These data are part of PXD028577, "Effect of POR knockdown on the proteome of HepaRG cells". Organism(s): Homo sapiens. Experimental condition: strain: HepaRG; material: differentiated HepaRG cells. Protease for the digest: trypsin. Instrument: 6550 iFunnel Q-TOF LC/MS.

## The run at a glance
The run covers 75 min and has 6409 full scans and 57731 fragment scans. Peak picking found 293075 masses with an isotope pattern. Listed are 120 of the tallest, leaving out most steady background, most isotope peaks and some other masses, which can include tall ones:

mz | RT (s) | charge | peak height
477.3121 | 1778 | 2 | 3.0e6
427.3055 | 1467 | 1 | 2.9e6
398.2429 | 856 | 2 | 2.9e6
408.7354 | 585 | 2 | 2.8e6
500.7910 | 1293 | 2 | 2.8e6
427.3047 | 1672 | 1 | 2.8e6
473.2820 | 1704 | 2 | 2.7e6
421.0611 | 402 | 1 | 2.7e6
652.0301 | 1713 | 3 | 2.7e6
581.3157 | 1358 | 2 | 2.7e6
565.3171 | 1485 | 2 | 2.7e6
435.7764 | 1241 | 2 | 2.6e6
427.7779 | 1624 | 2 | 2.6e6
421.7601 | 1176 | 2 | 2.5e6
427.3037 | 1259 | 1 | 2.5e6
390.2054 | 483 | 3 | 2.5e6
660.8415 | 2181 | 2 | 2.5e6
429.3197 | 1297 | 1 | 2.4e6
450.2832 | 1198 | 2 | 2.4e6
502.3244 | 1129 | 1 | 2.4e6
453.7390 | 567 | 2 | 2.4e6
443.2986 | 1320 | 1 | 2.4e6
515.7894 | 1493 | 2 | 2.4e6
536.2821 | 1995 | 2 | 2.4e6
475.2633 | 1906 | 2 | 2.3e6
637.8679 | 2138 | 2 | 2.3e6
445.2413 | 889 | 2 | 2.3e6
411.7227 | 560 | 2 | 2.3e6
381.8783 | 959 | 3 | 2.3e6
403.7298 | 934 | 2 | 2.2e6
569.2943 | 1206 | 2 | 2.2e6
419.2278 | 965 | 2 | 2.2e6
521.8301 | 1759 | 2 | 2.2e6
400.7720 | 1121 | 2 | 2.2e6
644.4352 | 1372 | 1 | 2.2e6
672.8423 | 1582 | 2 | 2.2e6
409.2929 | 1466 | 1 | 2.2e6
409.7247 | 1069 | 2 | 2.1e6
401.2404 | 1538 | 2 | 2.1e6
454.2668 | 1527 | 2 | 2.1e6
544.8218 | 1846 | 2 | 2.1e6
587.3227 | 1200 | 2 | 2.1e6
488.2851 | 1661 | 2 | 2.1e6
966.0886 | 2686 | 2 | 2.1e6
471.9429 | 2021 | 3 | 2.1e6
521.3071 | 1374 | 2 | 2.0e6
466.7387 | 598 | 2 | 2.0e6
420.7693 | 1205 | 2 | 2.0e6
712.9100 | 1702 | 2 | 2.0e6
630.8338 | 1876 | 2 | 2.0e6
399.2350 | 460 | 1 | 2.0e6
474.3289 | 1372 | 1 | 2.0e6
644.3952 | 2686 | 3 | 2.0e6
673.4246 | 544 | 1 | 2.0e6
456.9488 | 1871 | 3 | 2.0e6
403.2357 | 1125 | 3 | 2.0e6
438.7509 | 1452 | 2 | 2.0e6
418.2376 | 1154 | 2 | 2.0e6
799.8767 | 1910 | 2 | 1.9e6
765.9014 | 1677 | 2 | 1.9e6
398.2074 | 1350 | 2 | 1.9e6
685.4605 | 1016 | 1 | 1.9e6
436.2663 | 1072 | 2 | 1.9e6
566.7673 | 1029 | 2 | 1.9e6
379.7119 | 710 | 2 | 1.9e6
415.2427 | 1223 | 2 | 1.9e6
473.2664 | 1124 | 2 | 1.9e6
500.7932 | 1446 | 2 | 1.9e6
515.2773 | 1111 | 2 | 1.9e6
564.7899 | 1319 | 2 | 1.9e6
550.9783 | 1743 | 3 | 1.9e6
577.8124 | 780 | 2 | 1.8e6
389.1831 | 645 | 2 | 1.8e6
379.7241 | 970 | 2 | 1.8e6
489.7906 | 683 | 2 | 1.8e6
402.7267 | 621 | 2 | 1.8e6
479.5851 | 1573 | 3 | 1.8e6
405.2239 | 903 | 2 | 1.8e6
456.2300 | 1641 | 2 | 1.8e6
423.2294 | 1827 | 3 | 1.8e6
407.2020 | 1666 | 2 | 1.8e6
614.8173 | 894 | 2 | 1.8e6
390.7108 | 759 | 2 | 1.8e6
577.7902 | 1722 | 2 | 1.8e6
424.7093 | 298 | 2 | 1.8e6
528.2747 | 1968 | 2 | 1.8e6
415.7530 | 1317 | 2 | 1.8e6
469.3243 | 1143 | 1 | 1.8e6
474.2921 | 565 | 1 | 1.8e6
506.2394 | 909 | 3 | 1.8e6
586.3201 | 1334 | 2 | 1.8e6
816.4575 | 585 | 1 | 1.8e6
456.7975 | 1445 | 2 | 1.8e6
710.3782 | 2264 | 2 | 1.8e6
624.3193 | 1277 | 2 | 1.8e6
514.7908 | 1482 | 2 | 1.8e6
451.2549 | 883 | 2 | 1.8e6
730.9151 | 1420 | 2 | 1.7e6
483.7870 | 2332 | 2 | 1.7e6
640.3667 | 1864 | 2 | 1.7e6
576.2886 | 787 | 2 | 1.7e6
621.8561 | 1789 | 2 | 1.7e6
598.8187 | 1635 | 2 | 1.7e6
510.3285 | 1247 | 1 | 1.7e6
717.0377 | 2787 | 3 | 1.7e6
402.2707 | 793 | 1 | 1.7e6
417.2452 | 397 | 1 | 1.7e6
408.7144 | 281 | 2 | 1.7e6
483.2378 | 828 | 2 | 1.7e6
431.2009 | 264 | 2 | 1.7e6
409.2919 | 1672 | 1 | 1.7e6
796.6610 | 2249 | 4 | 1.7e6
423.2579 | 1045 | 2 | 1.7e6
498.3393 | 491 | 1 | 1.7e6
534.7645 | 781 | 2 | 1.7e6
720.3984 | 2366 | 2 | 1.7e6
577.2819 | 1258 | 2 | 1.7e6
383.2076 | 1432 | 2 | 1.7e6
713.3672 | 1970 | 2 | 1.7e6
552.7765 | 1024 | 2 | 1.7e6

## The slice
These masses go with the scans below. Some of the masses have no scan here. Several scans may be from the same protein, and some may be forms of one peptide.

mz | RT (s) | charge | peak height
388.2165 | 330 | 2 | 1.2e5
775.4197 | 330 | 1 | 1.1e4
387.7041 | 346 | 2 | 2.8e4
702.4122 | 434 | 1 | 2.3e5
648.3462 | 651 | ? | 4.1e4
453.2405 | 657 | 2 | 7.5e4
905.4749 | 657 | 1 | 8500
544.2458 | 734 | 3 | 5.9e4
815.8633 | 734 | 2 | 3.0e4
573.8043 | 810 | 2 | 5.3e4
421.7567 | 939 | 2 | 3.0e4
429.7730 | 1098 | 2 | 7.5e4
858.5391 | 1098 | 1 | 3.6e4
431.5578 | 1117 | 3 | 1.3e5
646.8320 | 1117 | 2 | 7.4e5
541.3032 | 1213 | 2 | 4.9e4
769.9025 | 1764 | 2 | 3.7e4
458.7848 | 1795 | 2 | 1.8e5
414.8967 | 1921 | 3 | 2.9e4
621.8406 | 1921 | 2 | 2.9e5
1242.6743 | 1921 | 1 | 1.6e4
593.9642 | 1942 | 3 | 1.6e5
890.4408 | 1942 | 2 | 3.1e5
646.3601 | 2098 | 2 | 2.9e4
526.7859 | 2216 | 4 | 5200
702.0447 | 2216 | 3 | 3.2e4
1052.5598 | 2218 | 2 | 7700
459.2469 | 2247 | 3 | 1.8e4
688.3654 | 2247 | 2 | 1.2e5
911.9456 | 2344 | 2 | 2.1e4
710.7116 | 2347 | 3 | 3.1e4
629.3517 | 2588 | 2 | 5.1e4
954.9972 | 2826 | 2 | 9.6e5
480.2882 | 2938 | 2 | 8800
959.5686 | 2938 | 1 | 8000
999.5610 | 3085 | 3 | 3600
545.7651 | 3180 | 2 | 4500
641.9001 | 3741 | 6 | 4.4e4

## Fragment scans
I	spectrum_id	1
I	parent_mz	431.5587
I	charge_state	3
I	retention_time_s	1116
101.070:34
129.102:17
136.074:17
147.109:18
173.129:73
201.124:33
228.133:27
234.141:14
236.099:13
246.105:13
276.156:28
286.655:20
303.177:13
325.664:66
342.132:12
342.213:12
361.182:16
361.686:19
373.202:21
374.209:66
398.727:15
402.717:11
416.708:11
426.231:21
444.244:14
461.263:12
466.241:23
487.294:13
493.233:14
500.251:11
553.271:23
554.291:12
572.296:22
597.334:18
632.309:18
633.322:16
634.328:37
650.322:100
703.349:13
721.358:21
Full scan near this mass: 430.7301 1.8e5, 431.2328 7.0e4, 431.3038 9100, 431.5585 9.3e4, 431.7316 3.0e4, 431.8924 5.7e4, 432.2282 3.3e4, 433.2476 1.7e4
What each peak is:
m/z 650.32: y6
m/z 173.13: a2
m/z 325.66: y6++
m/z 101.07: imm Q
m/z 201.12: b2
m/z 228.13: int VQ
m/z 553.27: y5
m/z 466.24: y4
m/z 572.30: b6
m/z 426.23: b5-H2O
m/z 721.36: y7
m/z 632.31: y6-H2O
m/z 136.07: imm Y
m/z 361.18: y7++
m/z 444.24: b5
m/z 703.35: y7-H2O
m/z 303.18: y3
m/z 554.29: b6-H2O
Call: SLGSVQAPSYGAR - 90%
Protein: Keratin, type I cytoskeletal 18 (KRT18, P05783) (or a close relative)

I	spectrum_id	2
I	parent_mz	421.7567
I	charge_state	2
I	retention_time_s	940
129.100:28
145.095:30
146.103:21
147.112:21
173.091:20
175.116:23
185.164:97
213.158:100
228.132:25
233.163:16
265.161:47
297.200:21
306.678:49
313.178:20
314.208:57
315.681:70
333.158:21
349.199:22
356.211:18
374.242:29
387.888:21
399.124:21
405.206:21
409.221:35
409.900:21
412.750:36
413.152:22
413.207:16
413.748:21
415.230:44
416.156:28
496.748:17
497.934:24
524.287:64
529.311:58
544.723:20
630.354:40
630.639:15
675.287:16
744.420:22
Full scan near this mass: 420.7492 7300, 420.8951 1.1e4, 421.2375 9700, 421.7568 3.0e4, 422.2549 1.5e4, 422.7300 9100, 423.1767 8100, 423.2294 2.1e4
What each peak is: no ion series assigned
Call: unassigned

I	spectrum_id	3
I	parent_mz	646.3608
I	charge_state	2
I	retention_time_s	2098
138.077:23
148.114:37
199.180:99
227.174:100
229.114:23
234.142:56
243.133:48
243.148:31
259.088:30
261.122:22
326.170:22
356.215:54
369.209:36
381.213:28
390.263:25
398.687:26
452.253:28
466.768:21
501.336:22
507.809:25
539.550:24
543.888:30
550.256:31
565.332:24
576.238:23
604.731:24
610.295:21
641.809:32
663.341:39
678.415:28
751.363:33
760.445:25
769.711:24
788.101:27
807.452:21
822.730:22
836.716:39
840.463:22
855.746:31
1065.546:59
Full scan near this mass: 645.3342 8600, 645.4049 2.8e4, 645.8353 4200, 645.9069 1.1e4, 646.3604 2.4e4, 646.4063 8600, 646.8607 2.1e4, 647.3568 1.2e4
What each peak is:
m/z 227.17: b2
m/z 199.18: a2
m/z 1065.55: y9
m/z 234.14: y2
m/z 356.22: b3
m/z 381.21: y3
m/z 678.42: y6
m/z 452.25: y4
m/z 565.33: y5
m/z 840.46: b7
m/z 807.45: y7
Call: LLEEEIIAFSK - 99%
Protein: Septin-10 (SEPTIN10, Q9P0V9)

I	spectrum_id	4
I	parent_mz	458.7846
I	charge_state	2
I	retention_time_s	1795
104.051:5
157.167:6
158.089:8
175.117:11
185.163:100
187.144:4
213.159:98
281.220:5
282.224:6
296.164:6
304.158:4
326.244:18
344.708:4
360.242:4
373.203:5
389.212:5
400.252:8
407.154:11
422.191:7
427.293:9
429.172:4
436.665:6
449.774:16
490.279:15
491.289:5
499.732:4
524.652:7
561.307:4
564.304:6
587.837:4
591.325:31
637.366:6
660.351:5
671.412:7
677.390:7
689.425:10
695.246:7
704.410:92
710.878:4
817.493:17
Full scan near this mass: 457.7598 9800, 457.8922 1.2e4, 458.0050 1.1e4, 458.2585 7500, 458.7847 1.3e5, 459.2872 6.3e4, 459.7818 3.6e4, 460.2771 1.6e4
What each peak is:
m/z 185.16: a2
m/z 213.16: b2
m/z 704.41: y6
m/z 591.33: y5
m/z 326.24: b3
m/z 817.49: y7
m/z 449.77: p-H2O++
m/z 490.28: y4
m/z 175.12: y1
m/z 427.29: b4
m/z 671.41: b6
m/z 296.16: y5++
m/z 104.05: imm M
Call: VLLTMIAR - 99%
Protein: Vesicle-trafficking protein SEC22b (SEC22B, O75396)

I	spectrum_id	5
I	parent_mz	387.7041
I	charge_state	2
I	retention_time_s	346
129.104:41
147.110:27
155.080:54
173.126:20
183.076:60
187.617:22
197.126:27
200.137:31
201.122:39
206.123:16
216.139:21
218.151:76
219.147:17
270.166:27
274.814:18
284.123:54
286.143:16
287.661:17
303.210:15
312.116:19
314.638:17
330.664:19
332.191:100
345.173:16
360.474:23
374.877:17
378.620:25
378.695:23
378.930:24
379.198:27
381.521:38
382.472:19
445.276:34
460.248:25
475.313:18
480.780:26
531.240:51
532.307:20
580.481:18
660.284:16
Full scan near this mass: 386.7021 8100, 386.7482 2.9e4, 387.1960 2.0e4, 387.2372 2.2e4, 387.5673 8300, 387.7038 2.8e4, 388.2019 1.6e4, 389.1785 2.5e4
What each peak is:
m/z 332.19: y3
m/z 218.15: y2
m/z 183.08: b2-H2O
m/z 201.12: y2-NH3
m/z 445.28: y4
m/z 200.14: y2-H2O
m/z 147.11: y1
m/z 378.70: p-H2O++
m/z 312.12: b3-H2O
m/z 287.66: y5++
Call: EAELNAK - 99%
Protein: Nucleobindin-1 (NUCB1, Q02818)

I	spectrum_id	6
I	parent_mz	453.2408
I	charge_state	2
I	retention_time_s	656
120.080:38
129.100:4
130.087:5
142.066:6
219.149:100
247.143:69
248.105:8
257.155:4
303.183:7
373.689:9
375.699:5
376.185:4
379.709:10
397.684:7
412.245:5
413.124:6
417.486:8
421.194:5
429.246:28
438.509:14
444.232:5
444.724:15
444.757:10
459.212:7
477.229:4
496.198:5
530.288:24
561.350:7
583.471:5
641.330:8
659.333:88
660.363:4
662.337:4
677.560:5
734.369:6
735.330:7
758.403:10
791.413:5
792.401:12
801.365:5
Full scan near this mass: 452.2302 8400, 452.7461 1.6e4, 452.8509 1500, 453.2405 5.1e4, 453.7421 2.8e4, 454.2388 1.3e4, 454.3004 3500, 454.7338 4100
What each peak is:
m/z 219.15: a2
m/z 659.33: y6
m/z 247.14: b2
m/z 120.08: imm F
m/z 429.25: y4
m/z 530.29: y5
m/z 444.72: p-NH3++
m/z 758.40: y7
m/z 379.71: y7++
m/z 641.33: y6-H2O
m/z 444.23: p-H2O++
m/z 130.09: y1-NH3
m/z 376.19: b3
m/z 477.23: b4
Call: FVETPGQK - 95%
Protein: Lupus La protein (SSB, P05455)

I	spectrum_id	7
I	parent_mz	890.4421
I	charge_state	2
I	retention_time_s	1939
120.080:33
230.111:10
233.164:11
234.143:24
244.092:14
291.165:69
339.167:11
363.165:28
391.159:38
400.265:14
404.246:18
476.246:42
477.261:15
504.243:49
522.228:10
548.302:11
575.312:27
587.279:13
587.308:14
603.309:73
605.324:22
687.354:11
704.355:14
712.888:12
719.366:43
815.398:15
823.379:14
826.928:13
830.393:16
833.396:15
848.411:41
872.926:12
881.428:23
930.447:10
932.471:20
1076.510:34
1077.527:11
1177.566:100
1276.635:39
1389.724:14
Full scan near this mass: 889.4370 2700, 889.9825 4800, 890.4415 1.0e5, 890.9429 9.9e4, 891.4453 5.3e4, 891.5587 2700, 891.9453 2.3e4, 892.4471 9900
What each peak is:
m/z 1177.57: y12
m/z 603.31: b6
m/z 291.17: y3
m/z 504.24: b5
m/z 719.37: y8
m/z 476.25: a5
m/z 848.41: y9
m/z 1276.64: y13
m/z 391.16: b4
m/z 1076.51: y11
m/z 120.08: imm F
m/z 363.17: a4
m/z 575.31: a6
m/z 234.14: y2
m/z 881.43: p-H2O++
m/z 605.32: y7
m/z 932.47: b9
m/z 404.25: y4
m/z 830.39: y9-H2O
m/z 815.40: b8-H2O
m/z 833.40: b8
m/z 244.09: b3
m/z 587.31: y7-H2O
m/z 1389.72: y14
m/z 704.36: b7
m/z 548.30: y6
m/z 930.45: y10-NH3
Call: GADFLVTEVENGGSLGSK - 99%
Protein: Pyruvate kinase PKM (PKM, P14618)

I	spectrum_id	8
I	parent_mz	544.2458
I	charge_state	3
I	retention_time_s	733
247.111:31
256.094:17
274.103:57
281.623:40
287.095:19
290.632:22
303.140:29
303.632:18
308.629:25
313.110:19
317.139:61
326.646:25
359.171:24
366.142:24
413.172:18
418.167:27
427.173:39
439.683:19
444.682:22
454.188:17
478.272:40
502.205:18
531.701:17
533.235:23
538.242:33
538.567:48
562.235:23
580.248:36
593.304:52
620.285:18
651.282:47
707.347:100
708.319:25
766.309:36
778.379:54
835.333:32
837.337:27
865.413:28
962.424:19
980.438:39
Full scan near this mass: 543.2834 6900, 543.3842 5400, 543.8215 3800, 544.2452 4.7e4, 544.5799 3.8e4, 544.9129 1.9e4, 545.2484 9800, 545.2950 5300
What each peak is:
m/z 707.35: y6
m/z 317.14: b7-H2O++
m/z 274.10: int SAD
m/z 778.38: y7
m/z 593.30: y5
m/z 538.57: p-NH3+++
m/z 651.28: b7
m/z 281.62: b6-H2O++
m/z 478.27: y4
m/z 980.44: y9
m/z 427.17: b9++
m/z 580.25: b6
m/z 766.31: b8
m/z 538.24: p-H2O+++
m/z 835.33: b9-H2O
m/z 247.11: b5++
m/z 865.41: y8
m/z 418.17: b9-H2O++
m/z 562.24: b6-H2O
m/z 290.63: b6++
m/z 962.42: y9-H2O
m/z 454.19: b10-NH3++
m/z 256.09: int SAD-H2O
Call: HSGPNSADSANDGFVR - 99%
Protein: Heterogeneous nuclear ribonucleoprotein F (HNRNPF, P52597)

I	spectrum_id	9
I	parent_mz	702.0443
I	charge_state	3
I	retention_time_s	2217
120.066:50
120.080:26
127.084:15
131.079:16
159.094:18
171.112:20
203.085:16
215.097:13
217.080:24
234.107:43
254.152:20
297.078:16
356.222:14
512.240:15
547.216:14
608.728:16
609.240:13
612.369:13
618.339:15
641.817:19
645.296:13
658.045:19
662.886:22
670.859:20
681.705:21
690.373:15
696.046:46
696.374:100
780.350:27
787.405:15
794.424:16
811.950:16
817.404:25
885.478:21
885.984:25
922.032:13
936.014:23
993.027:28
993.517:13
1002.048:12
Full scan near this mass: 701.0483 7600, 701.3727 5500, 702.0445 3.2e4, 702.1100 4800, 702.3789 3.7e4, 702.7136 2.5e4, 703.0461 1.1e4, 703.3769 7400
What each peak is:
m/z 696.37: p-NH3+++
m/z 120.07: y1
m/z 696.05: p-H2O+++
m/z 234.11: y2
m/z 993.03: b19++
m/z 780.35: y8
m/z 120.08: imm F
m/z 885.98: b17++ 13C
m/z 217.08: y2-NH3
m/z 936.01: b18++
m/z 662.89: b12++
m/z 885.48: b17++
m/z 159.09: imm W
m/z 811.95: b16++
m/z 356.22: b7++
m/z 609.24: y6-NH3
m/z 612.37: b6
Call: KGDVVIVLTGWRPGSGFTNT - 85%
Protein: Pyruvate kinase PKM (PKM, P14618)

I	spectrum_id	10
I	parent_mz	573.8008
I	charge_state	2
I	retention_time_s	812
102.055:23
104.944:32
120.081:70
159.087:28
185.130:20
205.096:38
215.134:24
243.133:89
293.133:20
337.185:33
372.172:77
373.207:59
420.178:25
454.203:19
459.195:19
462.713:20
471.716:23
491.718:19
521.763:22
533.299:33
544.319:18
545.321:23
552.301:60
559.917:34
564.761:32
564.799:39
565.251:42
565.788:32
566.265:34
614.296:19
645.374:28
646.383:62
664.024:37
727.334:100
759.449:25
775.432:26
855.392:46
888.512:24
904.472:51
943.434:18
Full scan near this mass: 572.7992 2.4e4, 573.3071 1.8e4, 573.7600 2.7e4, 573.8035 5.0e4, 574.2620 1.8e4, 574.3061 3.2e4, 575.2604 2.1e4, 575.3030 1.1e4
What each peak is:
m/z 243.13: b2
m/z 372.17: b3
m/z 646.38: y5
m/z 904.47: y7
m/z 564.80: p-H2O++
m/z 533.30: y4
m/z 775.43: y6
m/z 102.06: a1
m/z 614.30: b5
Call: EIEELEKEK - 30%
Protein: NEDD4-binding protein 2-like 2 (N4BP2L2, Q92802), if the peptide is right

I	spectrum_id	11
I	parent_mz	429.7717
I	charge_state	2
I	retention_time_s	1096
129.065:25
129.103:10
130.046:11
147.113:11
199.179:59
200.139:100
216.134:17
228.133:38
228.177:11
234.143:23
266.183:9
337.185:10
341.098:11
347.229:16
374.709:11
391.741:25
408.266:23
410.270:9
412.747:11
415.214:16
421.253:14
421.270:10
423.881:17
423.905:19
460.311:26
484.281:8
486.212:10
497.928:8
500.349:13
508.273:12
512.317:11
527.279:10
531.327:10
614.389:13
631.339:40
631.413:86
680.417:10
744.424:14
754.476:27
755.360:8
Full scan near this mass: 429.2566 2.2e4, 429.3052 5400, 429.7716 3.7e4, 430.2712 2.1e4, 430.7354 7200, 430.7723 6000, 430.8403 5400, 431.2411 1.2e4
What each peak is:
m/z 200.14: a2
m/z 631.41: y5
m/z 228.13: b2
m/z 460.31: y4
m/z 234.14: y2
m/z 216.13: y2-H2O
m/z 347.23: y3
m/z 421.25: p-NH3++
m/z 614.39: y5-NH3
m/z 512.32: b4
m/z 147.11: y1
m/z 129.10: y1-H2O
Call: NIK(+43.01)IISK - 90%
Protein: Pyruvate kinase PKM (PKM, P14618)

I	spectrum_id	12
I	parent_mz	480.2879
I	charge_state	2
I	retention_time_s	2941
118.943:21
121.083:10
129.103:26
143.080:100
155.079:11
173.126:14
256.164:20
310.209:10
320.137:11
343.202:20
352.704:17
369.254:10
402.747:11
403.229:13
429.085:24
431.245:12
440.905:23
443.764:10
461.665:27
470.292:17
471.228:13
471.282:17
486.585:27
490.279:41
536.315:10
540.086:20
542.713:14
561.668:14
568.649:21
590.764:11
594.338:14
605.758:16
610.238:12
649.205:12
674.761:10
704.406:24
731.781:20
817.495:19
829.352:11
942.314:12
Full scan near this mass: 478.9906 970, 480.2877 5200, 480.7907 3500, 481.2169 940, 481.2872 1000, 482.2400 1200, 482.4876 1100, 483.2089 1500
Against scan 4, the neutral mass is about 43.01 Da heavier. The peaks in common include scan 4's y4, y6 and y7. Shifted by that mass: scan 4's b2 to 256.16, b3 to 369.25, b4 to 470.29.
What each peak is:
m/z 143.08: b1
m/z 490.28: y4
m/z 704.41: y6
m/z 256.16: b2
m/z 817.50: y7
m/z 352.70: y6++
m/z 470.29: b4
m/z 471.28: p-H2O++
m/z 369.25: b3
Call: (+43.01)-VLLTMIAR - 85%
Protein: Vesicle-trafficking protein SEC22b (SEC22B, O75396)

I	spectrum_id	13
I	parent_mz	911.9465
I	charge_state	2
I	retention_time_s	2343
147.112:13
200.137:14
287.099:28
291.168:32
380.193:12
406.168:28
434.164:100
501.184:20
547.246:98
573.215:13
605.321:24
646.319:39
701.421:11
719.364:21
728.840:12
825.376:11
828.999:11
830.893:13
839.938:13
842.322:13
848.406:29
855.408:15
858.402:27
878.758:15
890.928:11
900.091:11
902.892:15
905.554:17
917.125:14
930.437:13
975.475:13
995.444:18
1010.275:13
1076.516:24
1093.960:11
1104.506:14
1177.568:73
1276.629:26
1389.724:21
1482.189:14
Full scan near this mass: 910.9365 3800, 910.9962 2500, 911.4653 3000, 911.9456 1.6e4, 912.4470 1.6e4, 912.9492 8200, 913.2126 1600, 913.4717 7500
Against scan 7, this peptide measures about 43.01 Da heavier. Recurring here: scan 7's y3, y7, y8, y9, y11, y12, y13 and y14. Shifted by that mass: that scan's b3 to 287.10, b4 to 434.16, b5 to 547.25, b6 to 646.32, b9 to 975.48.
What each peak is:
m/z 434.16: b4
m/z 547.25: b5
m/z 1177.57: y12
m/z 646.32: b6
m/z 291.17: y3
m/z 848.41: y9
m/z 406.17: a4
m/z 287.10: b3
m/z 858.40: b8-H2O
m/z 1276.63: y13
m/z 1076.52: y11
m/z 605.32: y7
m/z 719.36: y8
m/z 1389.72: y14
m/z 1104.51: b10
m/z 975.48: b9
m/z 147.11: y1
m/z 930.44: y10-NH3
Call: (+43.01)-GADFLVTEVENGGSLGSK - 90%
Protein: Pyruvate kinase PKM (PKM, P14618)

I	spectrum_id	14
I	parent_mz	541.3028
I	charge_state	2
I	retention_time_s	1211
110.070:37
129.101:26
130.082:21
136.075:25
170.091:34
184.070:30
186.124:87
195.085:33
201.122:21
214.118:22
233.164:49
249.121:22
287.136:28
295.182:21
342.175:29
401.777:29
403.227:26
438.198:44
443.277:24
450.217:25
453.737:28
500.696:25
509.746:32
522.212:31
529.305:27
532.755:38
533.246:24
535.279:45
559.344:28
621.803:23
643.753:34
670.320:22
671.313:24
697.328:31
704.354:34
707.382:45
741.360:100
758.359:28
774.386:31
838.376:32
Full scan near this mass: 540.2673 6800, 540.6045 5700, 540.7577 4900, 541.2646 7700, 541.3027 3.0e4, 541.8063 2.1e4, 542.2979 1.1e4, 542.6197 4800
What each peak is:
m/z 707.38: b7
m/z 110.07: imm H
m/z 195.09: b2
m/z 559.34: y5
m/z 129.10: y1-H2O
Call: HGQSLLALDK - 90%
Protein: Isoform 2 of Actin-binding LIM protein 3 (ABLIM3, O94929-2) (or a close relative)

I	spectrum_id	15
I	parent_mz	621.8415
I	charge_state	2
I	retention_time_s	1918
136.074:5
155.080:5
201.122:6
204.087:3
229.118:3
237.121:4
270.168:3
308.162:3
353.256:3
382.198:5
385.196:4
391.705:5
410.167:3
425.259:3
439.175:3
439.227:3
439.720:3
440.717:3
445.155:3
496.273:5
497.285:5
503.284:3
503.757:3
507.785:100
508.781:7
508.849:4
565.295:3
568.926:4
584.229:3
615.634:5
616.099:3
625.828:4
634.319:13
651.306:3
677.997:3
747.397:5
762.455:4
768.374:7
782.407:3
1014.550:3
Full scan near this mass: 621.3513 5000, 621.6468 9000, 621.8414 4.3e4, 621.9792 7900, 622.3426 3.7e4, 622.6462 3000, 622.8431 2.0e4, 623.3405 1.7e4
What each peak is:
m/z 507.79: y9++
m/z 634.32: y5
m/z 201.12: a2
m/z 747.40: y6
m/z 155.08: int PG
m/z 496.27: b5
m/z 503.28: y4
m/z 229.12: b2
m/z 565.30: y10++
m/z 308.16: b3-H2O
m/z 1014.55: y9
Call: LDPGLIMEQVK - 99%
Protein: Mitochondrial import inner membrane translocase subunit Tim13 (TIMM13, Q9Y5L4)

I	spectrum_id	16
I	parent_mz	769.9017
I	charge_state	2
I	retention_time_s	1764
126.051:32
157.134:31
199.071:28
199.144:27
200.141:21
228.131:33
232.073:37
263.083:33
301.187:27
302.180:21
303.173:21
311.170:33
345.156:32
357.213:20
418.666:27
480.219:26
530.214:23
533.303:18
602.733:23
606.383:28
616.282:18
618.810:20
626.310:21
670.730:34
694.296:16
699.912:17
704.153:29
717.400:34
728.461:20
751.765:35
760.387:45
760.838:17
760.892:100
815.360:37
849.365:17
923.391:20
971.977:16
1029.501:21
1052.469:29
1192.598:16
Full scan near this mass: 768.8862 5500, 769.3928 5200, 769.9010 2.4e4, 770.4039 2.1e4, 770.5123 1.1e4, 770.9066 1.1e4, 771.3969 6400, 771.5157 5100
What each peak is: no ion series assigned
Call: not identified

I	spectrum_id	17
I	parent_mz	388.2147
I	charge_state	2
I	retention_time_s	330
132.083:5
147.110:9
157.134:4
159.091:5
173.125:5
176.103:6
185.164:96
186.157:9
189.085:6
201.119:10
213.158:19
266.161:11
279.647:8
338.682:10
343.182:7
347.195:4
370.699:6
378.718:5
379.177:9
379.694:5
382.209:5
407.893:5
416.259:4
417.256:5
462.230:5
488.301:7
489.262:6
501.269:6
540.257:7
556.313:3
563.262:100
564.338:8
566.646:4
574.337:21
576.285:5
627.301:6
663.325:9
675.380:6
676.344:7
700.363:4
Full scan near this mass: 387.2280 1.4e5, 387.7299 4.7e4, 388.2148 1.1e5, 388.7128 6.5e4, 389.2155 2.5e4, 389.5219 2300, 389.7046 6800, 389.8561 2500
What each peak is:
m/z 563.26: y5
m/z 185.16: a2
m/z 213.16: b2
m/z 338.68: y6++
m/z 147.11: y1
m/z 676.34: y6
m/z 379.69: p-NH3++
m/z 347.20: y3
Call: VISEAEK - 85%
Protein: 3-hydroxyisobutyryl-CoA hydrolase, mitochondrial (HIBCH, Q6NVY1)

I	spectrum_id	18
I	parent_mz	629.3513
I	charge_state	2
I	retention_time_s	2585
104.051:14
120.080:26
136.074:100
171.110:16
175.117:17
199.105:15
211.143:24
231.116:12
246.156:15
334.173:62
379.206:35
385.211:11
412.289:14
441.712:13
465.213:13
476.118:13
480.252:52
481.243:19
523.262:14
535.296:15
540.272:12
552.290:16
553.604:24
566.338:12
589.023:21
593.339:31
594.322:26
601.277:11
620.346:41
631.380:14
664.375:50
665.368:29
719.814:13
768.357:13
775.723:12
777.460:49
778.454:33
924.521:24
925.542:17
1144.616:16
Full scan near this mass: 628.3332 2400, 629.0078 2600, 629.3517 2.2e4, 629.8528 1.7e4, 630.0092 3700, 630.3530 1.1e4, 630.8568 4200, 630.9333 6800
What each peak is:
m/z 136.07: imm Y
m/z 334.17: b3
m/z 480.25: y4
m/z 664.38: y6
m/z 777.46: y7
m/z 620.35: p-H2O++
m/z 379.21: y3
m/z 778.45: b7
m/z 593.34: y5
m/z 665.37: b6
m/z 594.32: b5
m/z 120.08: imm F
m/z 924.52: y8
m/z 481.24: b4
m/z 175.12: y1
m/z 171.11: b2
m/z 1144.62: y10
m/z 535.30: y9-H2O++
Call: LGYFLALTGFR - 99%
Protein: 3-hydroxyisobutyryl-CoA hydrolase, mitochondrial (HIBCH, Q6NVY1)

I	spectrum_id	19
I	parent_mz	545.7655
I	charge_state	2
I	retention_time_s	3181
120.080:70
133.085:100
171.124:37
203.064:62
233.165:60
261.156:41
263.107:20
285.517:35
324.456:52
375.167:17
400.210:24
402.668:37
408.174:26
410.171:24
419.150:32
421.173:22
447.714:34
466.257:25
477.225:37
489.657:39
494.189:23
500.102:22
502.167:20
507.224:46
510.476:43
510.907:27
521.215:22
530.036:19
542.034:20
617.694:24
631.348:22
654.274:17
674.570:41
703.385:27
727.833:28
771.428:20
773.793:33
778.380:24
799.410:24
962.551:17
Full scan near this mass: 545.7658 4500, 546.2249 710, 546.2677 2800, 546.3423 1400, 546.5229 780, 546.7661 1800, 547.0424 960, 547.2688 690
What each peak is: no ion series assigned
Call: no peptide assigned

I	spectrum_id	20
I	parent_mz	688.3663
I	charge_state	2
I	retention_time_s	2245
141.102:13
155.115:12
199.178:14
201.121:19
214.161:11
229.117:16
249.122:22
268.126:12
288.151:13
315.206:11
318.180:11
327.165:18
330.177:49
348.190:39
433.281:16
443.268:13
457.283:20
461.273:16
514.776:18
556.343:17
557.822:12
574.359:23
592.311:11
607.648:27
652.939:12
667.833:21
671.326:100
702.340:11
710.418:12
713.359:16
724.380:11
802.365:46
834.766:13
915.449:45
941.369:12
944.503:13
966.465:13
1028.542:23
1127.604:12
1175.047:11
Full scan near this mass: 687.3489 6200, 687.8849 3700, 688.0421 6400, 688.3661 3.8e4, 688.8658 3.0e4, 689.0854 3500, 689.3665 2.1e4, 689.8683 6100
What each peak is:
m/z 671.33: y6
m/z 330.18: b3-H2O
m/z 802.37: y7
m/z 915.45: y8
m/z 348.19: b3
m/z 574.36: b5
m/z 1028.54: y9
m/z 249.12: b2
m/z 457.28: int VLLM
m/z 201.12: int TV
m/z 556.34: b5-H2O
m/z 433.28: a4
m/z 461.27: b4
m/z 443.27: b4-H2O
m/z 1127.60: y10
Call: FTVLLMPNGPMR - 90%
Protein: Proliferation-associated protein 2G4 (PA2G4, Q9UQ80)

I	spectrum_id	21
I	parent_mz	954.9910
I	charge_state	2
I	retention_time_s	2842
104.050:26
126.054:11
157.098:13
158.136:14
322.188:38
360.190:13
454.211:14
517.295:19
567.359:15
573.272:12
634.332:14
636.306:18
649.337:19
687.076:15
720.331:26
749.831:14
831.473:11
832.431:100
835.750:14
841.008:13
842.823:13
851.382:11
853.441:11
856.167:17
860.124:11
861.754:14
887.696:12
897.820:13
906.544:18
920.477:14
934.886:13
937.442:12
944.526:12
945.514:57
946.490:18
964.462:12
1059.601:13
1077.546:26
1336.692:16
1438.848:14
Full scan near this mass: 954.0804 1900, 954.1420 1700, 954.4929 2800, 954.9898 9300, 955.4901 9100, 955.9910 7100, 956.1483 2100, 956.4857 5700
What each peak is:
m/z 832.43: y6
m/z 945.51: y7
m/z 1077.55: b9
m/z 946.49: p-NH3++
m/z 964.46: b8
Call: RGFQEAFQLQLC(+57.02)QKR - 35%; LAMQEFMILPVGAANFR isolated at M+1 - 10%
Protein: Neuropeptide FF receptor 2 (NPFFR2, Q9Y5X5), if the peptide is right

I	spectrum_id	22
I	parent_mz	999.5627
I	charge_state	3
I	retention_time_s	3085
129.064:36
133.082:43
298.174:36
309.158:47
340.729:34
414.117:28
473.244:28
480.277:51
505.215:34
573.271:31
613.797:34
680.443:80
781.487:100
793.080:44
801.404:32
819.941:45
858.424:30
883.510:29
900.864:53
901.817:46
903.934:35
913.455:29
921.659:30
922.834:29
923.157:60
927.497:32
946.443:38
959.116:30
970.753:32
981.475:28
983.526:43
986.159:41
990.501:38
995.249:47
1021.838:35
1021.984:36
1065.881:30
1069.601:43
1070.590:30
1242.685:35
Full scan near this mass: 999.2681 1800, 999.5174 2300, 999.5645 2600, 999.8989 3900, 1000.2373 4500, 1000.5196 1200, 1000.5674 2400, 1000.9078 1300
What each peak is:
m/z 781.49: y7
m/z 680.44: y6
m/z 1069.60: b10-H2O
m/z 340.73: y6++
m/z 1070.59: b10-NH3
m/z 883.51: b8-H2O
Call: (+43.01)-VTLATLKMSVQPTVSLGGFEITPPVVLR - 30%; VTLATLK(+43.01)MSVQPTVSLGGFEITPPVVLR - 10%
Protein: Nucleophosmin (NPM1, P06748), if the peptide is right

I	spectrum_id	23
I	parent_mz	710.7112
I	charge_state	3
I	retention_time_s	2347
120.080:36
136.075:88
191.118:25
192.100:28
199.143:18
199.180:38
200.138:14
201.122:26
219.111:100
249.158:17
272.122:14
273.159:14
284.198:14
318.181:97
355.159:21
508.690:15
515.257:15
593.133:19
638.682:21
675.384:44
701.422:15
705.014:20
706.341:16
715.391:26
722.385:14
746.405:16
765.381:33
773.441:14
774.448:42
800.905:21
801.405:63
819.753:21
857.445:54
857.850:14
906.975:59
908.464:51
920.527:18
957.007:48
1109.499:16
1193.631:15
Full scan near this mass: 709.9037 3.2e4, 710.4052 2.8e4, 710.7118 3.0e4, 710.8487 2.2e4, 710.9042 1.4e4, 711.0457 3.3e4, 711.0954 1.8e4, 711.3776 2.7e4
What each peak is:
m/z 219.11: b2
m/z 318.18: b3
m/z 906.98: y16++
m/z 857.45: y15++
m/z 120.08: imm F
m/z 765.38: y13++
m/z 715.39: y6
m/z 191.12: a2
m/z 800.91: y14++
m/z 355.16: int PEQ
m/z 284.20: int VLA
Call: AFVVLASQFLSHDPEQLTK - 90%
Protein: Acyl-coenzyme A synthetase ACSM2A, mitochondrial (ACSM2A, Q08AH3)

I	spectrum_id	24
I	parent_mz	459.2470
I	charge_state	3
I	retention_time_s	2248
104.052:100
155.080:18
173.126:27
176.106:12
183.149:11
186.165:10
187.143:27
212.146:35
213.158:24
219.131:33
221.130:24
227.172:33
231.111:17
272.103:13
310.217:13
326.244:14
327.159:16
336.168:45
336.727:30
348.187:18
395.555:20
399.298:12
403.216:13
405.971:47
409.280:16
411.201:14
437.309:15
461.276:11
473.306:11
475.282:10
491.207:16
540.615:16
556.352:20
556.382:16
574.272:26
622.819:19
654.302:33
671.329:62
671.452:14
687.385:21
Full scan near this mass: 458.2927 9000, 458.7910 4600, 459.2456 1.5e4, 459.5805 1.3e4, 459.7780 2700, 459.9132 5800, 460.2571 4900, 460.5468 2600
Same neutral mass as scan 20, in a different charge state and at about the same time. Shared peaks include that scan's b3, b4 and y6.
What each peak is:
m/z 104.05: imm M
m/z 671.33: y6
m/z 336.17: y6++
m/z 654.30: y6-NH3
m/z 574.27: y5
m/z 213.16: int VL
m/z 221.13: a2
m/z 687.39: b6-H2O
m/z 556.35: b5-H2O
m/z 155.08: int GP
m/z 348.19: b3
m/z 231.11: b2-H2O
m/z 326.24: int VLL
m/z 403.22: y3
m/z 461.28: b4
Call: FTVLLMPNGPMR - 90%
Protein: Proliferation-associated protein 2G4 (PA2G4, Q9UQ80)

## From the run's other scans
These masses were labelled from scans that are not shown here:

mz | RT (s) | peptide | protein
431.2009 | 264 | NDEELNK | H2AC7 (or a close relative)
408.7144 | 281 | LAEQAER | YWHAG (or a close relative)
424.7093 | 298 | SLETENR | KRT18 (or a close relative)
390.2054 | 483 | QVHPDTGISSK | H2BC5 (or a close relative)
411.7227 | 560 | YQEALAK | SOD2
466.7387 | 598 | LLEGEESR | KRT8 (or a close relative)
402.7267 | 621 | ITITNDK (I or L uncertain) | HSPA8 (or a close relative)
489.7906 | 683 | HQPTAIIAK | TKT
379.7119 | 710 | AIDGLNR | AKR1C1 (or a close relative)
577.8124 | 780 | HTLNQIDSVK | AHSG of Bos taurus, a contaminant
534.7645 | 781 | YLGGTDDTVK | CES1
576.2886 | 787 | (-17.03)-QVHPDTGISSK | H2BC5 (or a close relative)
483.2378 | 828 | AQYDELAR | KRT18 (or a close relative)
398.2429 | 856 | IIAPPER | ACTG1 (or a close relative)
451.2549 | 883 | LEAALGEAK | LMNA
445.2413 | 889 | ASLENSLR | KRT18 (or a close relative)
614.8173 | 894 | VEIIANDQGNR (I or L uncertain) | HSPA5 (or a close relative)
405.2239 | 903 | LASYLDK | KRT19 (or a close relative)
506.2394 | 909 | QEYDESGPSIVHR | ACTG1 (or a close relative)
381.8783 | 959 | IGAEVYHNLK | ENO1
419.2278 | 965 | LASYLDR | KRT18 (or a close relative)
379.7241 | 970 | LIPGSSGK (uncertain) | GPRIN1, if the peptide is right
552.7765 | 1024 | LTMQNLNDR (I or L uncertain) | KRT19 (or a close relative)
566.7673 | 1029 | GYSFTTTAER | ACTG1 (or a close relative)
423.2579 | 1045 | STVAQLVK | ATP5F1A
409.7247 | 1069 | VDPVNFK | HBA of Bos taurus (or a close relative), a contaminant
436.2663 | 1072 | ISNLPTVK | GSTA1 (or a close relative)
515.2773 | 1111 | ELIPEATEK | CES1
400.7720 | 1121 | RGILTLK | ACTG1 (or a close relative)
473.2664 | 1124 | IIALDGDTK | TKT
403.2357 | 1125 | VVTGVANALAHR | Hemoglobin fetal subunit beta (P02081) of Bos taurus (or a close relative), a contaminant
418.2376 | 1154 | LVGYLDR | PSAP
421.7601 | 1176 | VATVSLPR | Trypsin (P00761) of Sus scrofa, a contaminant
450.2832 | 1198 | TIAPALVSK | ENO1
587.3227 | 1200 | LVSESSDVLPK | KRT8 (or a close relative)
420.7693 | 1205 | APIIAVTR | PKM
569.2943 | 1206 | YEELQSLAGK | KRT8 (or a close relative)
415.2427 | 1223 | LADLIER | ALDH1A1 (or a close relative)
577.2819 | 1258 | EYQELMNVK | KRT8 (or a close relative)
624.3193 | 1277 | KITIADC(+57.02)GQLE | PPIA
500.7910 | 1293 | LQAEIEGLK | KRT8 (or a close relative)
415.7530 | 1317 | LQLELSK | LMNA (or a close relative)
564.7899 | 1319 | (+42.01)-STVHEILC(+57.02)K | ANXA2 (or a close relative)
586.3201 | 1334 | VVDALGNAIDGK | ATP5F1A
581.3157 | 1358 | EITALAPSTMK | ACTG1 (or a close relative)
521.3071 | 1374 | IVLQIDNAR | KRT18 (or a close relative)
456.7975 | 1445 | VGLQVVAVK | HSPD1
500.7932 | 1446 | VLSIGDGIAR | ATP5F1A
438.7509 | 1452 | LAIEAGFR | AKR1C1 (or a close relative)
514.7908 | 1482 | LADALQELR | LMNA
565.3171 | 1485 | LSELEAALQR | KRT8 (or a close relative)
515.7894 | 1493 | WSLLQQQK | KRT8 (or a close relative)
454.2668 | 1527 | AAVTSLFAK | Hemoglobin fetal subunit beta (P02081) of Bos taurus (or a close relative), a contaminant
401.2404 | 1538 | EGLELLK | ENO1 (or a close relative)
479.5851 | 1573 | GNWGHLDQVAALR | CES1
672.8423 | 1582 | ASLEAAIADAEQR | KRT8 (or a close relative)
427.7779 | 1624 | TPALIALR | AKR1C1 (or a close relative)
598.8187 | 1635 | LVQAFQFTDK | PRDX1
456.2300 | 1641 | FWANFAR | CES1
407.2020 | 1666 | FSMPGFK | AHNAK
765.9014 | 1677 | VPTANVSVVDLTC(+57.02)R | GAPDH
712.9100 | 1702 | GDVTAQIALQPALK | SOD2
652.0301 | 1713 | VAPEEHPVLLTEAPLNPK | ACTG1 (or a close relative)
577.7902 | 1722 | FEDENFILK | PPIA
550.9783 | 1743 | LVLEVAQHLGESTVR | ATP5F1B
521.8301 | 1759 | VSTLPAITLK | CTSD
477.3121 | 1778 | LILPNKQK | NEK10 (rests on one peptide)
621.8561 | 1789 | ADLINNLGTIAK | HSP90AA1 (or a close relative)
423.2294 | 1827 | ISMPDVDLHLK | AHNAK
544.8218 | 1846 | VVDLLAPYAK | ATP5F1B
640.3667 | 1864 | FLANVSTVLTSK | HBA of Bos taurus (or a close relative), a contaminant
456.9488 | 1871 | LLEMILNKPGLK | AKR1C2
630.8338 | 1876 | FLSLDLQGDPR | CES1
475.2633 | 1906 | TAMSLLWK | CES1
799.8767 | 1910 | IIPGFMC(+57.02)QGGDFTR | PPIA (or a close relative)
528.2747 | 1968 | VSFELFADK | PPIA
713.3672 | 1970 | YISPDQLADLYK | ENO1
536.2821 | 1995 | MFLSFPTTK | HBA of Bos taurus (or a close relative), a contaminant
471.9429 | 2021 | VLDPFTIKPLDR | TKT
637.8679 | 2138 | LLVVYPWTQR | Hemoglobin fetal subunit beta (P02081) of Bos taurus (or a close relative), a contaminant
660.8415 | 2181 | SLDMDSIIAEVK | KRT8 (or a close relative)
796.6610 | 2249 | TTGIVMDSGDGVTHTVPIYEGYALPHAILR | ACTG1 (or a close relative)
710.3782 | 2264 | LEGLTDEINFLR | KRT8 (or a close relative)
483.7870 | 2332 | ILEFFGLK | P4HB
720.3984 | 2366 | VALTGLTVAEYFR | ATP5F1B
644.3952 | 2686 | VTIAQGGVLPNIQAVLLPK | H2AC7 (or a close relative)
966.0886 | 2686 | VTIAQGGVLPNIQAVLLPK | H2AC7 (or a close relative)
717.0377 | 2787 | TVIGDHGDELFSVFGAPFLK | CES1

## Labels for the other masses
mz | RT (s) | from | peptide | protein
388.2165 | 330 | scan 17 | VISEAEK | HIBCH
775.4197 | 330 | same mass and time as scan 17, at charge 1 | VISEAEK | HIBCH
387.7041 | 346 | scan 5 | EAELNAK | NUCB1
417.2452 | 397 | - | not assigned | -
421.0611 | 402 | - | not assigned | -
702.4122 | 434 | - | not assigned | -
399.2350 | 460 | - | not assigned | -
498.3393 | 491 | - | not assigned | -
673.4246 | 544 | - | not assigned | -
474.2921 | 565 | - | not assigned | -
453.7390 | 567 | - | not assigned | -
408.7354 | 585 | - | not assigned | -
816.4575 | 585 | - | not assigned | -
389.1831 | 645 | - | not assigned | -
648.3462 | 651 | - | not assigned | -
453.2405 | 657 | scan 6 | FVETPGQK | SSB
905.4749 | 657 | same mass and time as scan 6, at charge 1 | FVETPGQK | SSB
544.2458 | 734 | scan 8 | HSGPNSADSANDGFVR | HNRNPF
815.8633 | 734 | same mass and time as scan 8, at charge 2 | HSGPNSADSANDGFVR | HNRNPF
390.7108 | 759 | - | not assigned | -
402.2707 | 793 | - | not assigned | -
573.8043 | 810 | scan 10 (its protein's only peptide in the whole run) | EIEELEKEK (only a guess) | N4BP2L2, if the peptide is right (rests on one peptide)
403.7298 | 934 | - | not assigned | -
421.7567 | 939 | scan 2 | not assigned | -
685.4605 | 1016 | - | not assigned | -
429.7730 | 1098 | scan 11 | NIK(+43.01)IISK | PKM
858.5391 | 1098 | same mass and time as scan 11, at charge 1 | NIK(+43.01)IISK | PKM
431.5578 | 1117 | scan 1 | SLGSVQAPSYGAR | KRT18 (or a close relative)
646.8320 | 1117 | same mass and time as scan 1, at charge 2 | SLGSVQAPSYGAR | KRT18 (or a close relative)
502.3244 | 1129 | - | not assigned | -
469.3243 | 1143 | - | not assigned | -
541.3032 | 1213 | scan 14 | HGQSLLALDK | ABLIM3 (or a close relative)
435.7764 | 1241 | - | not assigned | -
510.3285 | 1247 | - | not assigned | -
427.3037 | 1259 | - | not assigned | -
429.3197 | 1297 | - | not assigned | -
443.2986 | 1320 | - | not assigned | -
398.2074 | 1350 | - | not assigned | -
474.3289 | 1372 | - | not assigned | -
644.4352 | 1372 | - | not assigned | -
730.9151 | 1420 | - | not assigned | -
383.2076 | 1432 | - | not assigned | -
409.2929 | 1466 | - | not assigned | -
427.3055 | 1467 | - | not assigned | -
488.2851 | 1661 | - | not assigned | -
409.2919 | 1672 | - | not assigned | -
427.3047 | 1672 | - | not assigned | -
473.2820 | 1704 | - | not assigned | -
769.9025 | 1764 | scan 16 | not assigned | -
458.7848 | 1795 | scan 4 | VLLTMIAR | SEC22B
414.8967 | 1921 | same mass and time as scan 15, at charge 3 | LDPGLIMEQVK | TIMM13
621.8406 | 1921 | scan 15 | LDPGLIMEQVK | TIMM13
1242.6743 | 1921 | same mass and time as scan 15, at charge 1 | LDPGLIMEQVK | TIMM13
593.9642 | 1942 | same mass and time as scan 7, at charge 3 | GADFLVTEVENGGSLGSK | PKM
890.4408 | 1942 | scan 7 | GADFLVTEVENGGSLGSK | PKM
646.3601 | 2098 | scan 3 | LLEEEIIAFSK | SEPTIN10
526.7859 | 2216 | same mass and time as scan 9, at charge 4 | KGDVVIVLTGWRPGSGFTNT | PKM
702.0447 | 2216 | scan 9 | KGDVVIVLTGWRPGSGFTNT | PKM
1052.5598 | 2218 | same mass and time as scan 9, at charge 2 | KGDVVIVLTGWRPGSGFTNT | PKM
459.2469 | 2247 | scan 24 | FTVLLMPNGPMR | PA2G4
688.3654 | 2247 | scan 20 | FTVLLMPNGPMR | PA2G4
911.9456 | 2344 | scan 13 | (+43.01)-GADFLVTEVENGGSLGSK | PKM
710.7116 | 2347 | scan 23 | AFVVLASQFLSHDPEQLTK | ACSM2A
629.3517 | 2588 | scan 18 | LGYFLALTGFR | HIBCH
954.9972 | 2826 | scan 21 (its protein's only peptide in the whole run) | RGFQEAFQLQLC(+57.02)QKR (only a guess) | NPFFR2, if the peptide is right (rests on one peptide)
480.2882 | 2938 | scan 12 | (+43.01)-VLLTMIAR | SEC22B
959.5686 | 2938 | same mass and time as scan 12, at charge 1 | (+43.01)-VLLTMIAR | SEC22B
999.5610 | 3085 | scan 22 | (+43.01)-VTLATLKMSVQPTVSLGGFEITPPVVLR (only a guess) | NPM1, if the peptide is right
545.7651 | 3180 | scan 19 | not assigned | -
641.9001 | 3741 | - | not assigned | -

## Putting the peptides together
- Scans 7, 9, 11 and 13: 3 peptides of Pyruvate kinase PKM (PKM, P14618). These scans cover residues 189-206, 264-270 and 505-524 of its 531 residues.
- Scans 17 and 18: 2 peptides of 3-hydroxyisobutyryl-CoA hydrolase, mitochondrial (HIBCH, Q6NVY1). These scans cover residues 102-108 and 191-201 of its 386 residues.